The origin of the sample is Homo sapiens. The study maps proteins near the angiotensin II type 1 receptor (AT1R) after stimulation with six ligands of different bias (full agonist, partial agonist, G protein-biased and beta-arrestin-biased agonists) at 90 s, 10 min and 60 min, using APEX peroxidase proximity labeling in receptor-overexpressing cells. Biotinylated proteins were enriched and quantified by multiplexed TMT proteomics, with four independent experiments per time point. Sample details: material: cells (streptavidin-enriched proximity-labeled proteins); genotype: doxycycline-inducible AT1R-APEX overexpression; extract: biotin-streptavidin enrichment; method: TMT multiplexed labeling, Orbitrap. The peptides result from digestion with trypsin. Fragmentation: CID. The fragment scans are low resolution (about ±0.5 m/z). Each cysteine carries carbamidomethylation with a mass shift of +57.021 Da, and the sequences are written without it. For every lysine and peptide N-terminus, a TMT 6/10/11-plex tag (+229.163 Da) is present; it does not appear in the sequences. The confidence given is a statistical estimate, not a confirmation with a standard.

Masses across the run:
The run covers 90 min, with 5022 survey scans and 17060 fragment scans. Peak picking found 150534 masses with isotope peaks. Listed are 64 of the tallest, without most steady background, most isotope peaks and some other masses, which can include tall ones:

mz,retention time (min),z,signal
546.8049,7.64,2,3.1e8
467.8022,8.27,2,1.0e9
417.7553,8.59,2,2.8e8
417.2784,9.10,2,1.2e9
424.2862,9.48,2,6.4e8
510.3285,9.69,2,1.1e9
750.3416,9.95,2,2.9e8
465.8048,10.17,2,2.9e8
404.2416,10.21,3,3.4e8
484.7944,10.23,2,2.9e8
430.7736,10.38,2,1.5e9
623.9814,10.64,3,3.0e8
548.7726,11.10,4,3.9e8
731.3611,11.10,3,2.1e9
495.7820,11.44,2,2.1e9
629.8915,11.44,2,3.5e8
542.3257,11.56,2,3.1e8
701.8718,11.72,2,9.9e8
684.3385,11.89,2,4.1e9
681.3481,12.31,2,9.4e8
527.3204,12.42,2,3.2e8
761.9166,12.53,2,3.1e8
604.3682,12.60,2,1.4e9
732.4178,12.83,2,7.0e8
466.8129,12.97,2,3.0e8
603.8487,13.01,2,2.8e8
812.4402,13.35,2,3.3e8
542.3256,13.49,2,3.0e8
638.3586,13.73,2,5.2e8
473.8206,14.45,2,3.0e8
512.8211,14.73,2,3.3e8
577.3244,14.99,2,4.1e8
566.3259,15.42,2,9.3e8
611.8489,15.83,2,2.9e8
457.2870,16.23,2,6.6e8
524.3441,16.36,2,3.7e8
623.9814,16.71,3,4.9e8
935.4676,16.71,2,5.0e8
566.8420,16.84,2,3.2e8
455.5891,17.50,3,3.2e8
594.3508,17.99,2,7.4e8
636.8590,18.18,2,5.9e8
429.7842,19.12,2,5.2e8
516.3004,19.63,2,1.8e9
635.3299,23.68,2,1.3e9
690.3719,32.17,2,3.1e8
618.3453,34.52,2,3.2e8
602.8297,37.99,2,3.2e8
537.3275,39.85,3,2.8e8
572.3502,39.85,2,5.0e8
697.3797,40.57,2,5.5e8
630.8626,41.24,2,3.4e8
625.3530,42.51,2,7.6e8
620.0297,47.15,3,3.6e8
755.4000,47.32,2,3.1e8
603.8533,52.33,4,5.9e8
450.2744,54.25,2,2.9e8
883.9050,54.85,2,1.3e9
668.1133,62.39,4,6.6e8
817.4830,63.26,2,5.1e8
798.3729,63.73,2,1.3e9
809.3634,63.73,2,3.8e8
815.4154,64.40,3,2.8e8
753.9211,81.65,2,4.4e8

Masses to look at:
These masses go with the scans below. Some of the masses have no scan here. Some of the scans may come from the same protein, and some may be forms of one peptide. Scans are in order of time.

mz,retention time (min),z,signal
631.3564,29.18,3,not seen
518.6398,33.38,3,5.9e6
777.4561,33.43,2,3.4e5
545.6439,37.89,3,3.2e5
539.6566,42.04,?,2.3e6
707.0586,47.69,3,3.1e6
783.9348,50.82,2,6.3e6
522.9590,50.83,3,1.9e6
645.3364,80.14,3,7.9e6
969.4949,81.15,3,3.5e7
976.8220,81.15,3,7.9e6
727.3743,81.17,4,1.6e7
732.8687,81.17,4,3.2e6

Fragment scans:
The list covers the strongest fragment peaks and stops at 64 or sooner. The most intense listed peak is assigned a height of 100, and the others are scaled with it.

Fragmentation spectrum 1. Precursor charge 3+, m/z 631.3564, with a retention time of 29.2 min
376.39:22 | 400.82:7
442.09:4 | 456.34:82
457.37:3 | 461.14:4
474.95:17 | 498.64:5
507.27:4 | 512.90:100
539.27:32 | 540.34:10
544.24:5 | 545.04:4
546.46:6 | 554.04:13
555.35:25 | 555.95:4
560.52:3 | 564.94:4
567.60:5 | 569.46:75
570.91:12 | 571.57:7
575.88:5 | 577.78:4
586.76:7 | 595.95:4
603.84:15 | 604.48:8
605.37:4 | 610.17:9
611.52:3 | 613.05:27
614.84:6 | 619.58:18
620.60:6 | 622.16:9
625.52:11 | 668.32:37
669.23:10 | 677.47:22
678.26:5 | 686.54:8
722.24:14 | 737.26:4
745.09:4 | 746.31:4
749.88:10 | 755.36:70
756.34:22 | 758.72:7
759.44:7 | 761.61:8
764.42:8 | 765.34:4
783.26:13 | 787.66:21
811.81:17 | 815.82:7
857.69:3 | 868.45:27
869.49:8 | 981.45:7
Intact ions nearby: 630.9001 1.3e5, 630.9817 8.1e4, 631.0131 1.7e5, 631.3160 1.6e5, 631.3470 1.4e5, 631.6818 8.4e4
Peak assignments: b(6)^2+ = 456.34; b(7)^2+ = 512.90; y(2) = 539.27; y(2) M+1 = 540.34; y(7)^2+ = 555.35; b(8)^2+ = 569.46; b(9)-18^2+ = 603.84; b(9)^2+ = 613.05; precursor-18^3+ = 625.52; y(3) = 668.32; y(3) M+1 = 669.23; b(10)^2+ = 677.47; b(11)-18^2+ = 749.88; y(4) = 755.36; y(4) M+1 = 756.34; b(5) = 783.26; y(5) = 868.45; y(5) M+1 = 869.49; y(6) = 981.45
Shortlist:
1. LESSHQLISEYK | 99%
Source protein: Ankyrin repeat domain-containing protein 26 (ANKRD26, Q9UPS8)

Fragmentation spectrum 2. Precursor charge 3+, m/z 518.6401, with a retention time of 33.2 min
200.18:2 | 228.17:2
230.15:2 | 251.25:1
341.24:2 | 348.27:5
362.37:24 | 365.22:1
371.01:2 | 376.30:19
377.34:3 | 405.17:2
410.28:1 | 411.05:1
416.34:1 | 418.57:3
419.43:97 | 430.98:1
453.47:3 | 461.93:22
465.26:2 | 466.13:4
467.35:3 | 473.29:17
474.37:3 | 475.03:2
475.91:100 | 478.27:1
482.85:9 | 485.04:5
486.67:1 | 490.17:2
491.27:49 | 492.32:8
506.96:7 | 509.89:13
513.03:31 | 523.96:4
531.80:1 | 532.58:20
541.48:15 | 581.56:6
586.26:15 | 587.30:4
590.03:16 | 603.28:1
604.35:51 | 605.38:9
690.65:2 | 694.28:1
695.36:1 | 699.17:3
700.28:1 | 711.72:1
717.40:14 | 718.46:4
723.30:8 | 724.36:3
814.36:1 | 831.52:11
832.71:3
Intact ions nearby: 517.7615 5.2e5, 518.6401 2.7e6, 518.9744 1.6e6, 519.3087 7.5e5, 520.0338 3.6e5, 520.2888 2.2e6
Peak assignments: b(4)^2+ = 362.37; y(1) = 376.30; y(1) M+1 = 377.34; b(5)^2+ = 419.43; b(2) or y(2)-18 = 473.29; b(6)^2+ = 475.91; y(6)^2+ = 485.04; y(2) = 491.27; y(2) M+1 = 492.32; b(7)^2+ or y(7)-18^2+ = 532.58; y(7)^2+ = 541.48; b(3) = 586.26; b(8)^2+ = 590.03; y(3) = 604.35; y(3) M+1 = 605.38; y(4) = 717.40; y(4) M+1 = 718.46; b(4) = 723.30; b(4) M+1 = 724.36; y(5) = 831.52; y(5) M+1 = 832.71
Shortlist:
1. NELHNLLDK | 99%
Source protein: ADP-ribosylation factor-like protein 8A (ARL8A, Q96BM9) (or a close relative)

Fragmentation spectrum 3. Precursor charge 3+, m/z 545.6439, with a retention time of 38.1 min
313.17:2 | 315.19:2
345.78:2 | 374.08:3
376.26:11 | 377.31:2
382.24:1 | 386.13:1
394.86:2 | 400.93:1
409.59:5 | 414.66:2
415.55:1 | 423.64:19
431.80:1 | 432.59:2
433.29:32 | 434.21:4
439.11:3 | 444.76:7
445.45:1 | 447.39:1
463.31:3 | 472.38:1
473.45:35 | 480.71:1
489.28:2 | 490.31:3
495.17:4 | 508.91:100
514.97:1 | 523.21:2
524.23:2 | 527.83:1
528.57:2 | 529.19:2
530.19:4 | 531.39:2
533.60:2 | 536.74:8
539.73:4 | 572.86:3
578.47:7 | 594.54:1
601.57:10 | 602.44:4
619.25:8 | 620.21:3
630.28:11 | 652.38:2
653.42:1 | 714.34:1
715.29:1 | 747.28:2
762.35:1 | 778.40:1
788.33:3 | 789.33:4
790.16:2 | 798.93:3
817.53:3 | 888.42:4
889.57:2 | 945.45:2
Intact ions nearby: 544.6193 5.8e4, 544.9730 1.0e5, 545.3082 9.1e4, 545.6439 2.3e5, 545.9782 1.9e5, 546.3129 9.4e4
Peak assignments: y(1) = 376.26; y(1) M+1 = 377.31; y(2) = 433.29; y(2) M+1 = 434.21; b(6)^2+ = 444.76; b(7)^2+ = 473.45; b(8)^2+ = 508.91; b(10)^2+ or y(4)-18 = 601.57; y(4) = 619.25; y(4) M+1 = 620.21; b(11)^2+ = 630.28; b(5) = 817.53; b(6) = 888.42; b(6) M+1 = 889.57
Shortlist:
1. YVDPLAGAADGK | 99%
Source protein: Ankyrin repeat domain-containing protein 26 (ANKRD26, Q9UPS8)

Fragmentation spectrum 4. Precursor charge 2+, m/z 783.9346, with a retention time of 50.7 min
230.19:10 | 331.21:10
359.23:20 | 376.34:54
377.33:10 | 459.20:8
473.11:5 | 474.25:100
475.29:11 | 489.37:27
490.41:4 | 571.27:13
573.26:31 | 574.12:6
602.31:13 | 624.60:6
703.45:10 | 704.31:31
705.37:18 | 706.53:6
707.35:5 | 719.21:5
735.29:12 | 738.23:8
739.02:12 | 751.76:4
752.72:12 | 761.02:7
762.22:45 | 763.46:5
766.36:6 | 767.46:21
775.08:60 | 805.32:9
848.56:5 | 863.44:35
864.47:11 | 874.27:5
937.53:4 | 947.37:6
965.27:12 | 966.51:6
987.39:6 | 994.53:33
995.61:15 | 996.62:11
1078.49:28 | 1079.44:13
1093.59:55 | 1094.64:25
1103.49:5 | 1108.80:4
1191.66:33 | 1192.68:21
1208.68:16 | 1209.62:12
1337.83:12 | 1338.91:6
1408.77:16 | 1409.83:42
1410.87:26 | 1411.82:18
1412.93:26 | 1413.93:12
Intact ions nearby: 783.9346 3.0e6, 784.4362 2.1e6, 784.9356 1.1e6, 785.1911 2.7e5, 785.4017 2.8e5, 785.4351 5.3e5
Peak assignments: a(1) = 331.21; b(1) = 359.23; y(1) = 376.34; y(1) M+1 = 377.33; b(2) = 474.25; b(2) M+1 = 475.29; y(2) = 489.37; y(2) M+1 = 490.41; b(3) = 573.26; b(3) M+1 = 574.12; y(3) = 602.31; b(4) = 704.31; b(4) M+1 = 705.37; precursor-18^2+ = 775.08; b(5) = 805.32; y(5) = 863.44; y(5) M+1 = 864.47; b(6)-18 = 947.37; b(6) = 965.27; y(6) = 994.53; y(6) M+1 = 995.61; b(7) = 1078.49; b(7) M+1 = 1079.44; y(7) = 1093.59; y(7) M+1 = 1094.64; b(8) = 1191.66; b(8) M+1 = 1192.68; y(8) = 1208.68; y(8) M+1 = 1209.62
Shortlist:
1. EDVMTCLIK | 99%
Source protein: 4'-phosphopantetheine phosphatase (PANK4, Q9NVE7)

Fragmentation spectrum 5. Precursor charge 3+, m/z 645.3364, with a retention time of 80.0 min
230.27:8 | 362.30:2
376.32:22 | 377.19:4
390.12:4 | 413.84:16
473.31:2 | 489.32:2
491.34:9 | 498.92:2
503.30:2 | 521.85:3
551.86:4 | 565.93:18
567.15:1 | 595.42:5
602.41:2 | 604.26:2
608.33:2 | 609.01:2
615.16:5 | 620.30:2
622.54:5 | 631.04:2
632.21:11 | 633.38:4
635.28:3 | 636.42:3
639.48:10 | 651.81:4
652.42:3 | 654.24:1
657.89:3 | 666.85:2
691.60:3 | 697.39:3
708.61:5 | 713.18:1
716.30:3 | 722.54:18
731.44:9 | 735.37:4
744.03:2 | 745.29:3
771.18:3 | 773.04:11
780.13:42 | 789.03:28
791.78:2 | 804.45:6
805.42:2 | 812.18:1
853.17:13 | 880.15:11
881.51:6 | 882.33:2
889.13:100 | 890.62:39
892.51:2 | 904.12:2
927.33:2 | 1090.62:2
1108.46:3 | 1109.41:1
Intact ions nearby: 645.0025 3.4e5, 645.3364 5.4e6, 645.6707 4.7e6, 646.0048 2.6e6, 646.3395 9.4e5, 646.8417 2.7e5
Peak assignments: y(1) = 376.32; y(1) M+1 = 377.19; b(1) = 390.12; y(2) = 491.34; y(7)^2+ = 521.85; b(7)^2+ = 565.93; y(8)^2+ = 595.42; y(3) = 620.30; b(8)^2+ = 622.54; b(3) = 632.21; b(3) M+1 = 633.38; precursor-18^3+ = 639.48; y(9)^2+ = 651.81; b(9)^2+ = 657.89; y(10)^2+ = 716.30; b(10)^2+ = 722.54; b(4) = 745.29; y(11)^2+ = 773.04; b(11)^2+ = 780.13; y(5) = 804.45; y(5) M+1 = 805.42
Shortlist:
1. CLELFSELAEDK with a sodium ion in place of a proton (+21.982 Da); the site is not settled | 90%
Source protein: Heat shock protein HSP 90-beta (HSP90AB1, P08238)

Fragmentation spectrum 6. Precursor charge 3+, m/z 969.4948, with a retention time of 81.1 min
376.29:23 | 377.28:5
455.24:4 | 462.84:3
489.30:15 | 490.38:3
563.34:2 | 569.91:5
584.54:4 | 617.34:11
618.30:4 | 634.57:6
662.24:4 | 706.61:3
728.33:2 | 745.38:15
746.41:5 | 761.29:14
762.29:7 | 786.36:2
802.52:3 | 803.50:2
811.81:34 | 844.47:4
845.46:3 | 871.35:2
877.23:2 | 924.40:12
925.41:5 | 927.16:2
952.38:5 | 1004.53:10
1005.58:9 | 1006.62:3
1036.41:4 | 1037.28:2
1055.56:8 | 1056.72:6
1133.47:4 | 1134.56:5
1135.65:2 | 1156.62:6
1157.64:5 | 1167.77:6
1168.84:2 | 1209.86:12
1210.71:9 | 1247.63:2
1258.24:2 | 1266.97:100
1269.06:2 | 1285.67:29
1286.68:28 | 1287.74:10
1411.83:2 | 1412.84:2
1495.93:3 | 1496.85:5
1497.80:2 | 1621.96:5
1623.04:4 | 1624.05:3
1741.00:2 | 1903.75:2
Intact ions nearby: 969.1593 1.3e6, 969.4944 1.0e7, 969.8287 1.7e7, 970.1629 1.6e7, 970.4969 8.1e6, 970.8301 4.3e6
Peak assignments: y(1) = 376.29; y(1) M+1 = 377.28; y(2) = 489.30; y(2) M+1 = 490.38; b(3) = 563.34; y(7)^2+ = 584.54; y(3) = 617.34; y(3) M+1 = 618.30; b(4) = 662.24; y(9)^2+ = 706.61; y(4)-17 = 728.33; y(4) = 745.38; y(4) M+1 = 746.41; b(5) = 761.29; b(5) M+1 = 762.29; y(11)-18^2+ = 802.52; y(11)^2+ = 811.81; y(5) = 844.47; y(5) M+1 = 845.46; b(6) = 924.40; b(6) M+1 = 925.41; y(6) = 1004.53; b(7) = 1055.56; b(7) M+1 = 1056.72; b(8) = 1156.62; b(8) M+1 = 1157.64; y(7) = 1167.77; y(7) M+1 = 1168.84; b(18)^2+ = 1209.86; b(9) = 1285.67; b(9) M+1 = 1286.68; b(11) = 1495.93; y(11) = 1621.96; y(11) M+1 = 1623.04
Shortlist:
1. GFEVVYMTEPIDEYCVQQLK | 99%
Source protein: Heat shock protein HSP 90-beta (HSP90AB1, P08238) (or a close relative)

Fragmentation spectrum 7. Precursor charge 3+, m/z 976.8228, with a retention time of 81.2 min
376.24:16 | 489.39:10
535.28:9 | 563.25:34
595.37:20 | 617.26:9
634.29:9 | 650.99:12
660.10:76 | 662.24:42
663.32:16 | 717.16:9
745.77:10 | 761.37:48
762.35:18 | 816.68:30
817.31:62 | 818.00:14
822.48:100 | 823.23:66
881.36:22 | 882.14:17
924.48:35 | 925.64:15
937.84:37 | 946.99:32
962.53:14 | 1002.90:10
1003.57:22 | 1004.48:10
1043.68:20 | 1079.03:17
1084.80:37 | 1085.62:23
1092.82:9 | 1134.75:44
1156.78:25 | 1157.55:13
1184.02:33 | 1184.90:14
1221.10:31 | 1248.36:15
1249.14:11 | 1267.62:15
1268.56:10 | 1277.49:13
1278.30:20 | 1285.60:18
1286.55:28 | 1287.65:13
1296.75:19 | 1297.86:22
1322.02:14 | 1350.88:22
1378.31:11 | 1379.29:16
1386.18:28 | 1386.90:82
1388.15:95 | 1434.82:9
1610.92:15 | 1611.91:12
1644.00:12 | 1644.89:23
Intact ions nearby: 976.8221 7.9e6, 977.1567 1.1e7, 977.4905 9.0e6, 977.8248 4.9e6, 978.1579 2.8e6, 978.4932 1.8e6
Peak assignments: no assignments
Shortlist: no reliable match

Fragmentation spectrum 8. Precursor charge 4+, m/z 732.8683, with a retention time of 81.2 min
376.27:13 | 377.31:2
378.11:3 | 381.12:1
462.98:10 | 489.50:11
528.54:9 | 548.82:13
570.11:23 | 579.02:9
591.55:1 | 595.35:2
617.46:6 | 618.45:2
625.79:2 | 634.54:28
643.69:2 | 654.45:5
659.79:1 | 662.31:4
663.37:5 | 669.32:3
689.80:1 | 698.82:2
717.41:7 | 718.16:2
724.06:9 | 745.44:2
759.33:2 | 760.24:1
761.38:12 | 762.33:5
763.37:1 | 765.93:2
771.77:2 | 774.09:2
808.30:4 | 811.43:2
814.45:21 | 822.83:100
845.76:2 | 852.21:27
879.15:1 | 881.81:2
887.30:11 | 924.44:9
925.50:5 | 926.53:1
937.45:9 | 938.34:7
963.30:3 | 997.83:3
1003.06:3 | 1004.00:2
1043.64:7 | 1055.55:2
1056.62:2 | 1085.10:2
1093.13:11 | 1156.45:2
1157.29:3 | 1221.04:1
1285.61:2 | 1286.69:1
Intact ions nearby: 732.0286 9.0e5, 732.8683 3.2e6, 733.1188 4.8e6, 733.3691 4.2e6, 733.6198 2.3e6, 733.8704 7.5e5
Peak assignments: no assignments
Shortlist: unassigned

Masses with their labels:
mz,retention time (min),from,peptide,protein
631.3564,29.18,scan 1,LESSHQLISEYK,ANKRD26
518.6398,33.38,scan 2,NELHNLLDK,ARL8A (or a close relative)
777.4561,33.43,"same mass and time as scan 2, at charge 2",NELHNLLDK,ARL8A (or a close relative)
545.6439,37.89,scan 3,YVDPLAGAADGK,ANKRD26
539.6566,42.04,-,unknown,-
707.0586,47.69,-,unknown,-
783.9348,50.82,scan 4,EDVMTCLIK,PANK4
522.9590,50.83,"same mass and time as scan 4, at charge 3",EDVMTCLIK,PANK4
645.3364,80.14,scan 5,"CLELFSELAEDK, carrying a sodium ion in place of a proton (+21.982 Da) at an undetermined site",HSP90AB1
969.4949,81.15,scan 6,GFEVVYMTEPIDEYCVQQLK,HSP90AB1 (or a close relative)
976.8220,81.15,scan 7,unknown,-
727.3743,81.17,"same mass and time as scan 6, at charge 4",GFEVVYMTEPIDEYCVQQLK,HSP90AB1 (or a close relative)
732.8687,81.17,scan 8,unknown,-

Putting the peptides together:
- Scans 1 and 3: 2 peptides of Ankyrin repeat domain-containing protein 26 (ANKRD26, Q9UPS8). These scans cover residues 211-222 and 433-444 of its 1710 residues.
- Scans 5 and 6: 2 peptides of Heat shock protein HSP 90-beta (HSP90AB1, P08238). These scans cover residues 412-423 and 507-526 of its 724 residues. 1 of the peptides could also come from a close relative.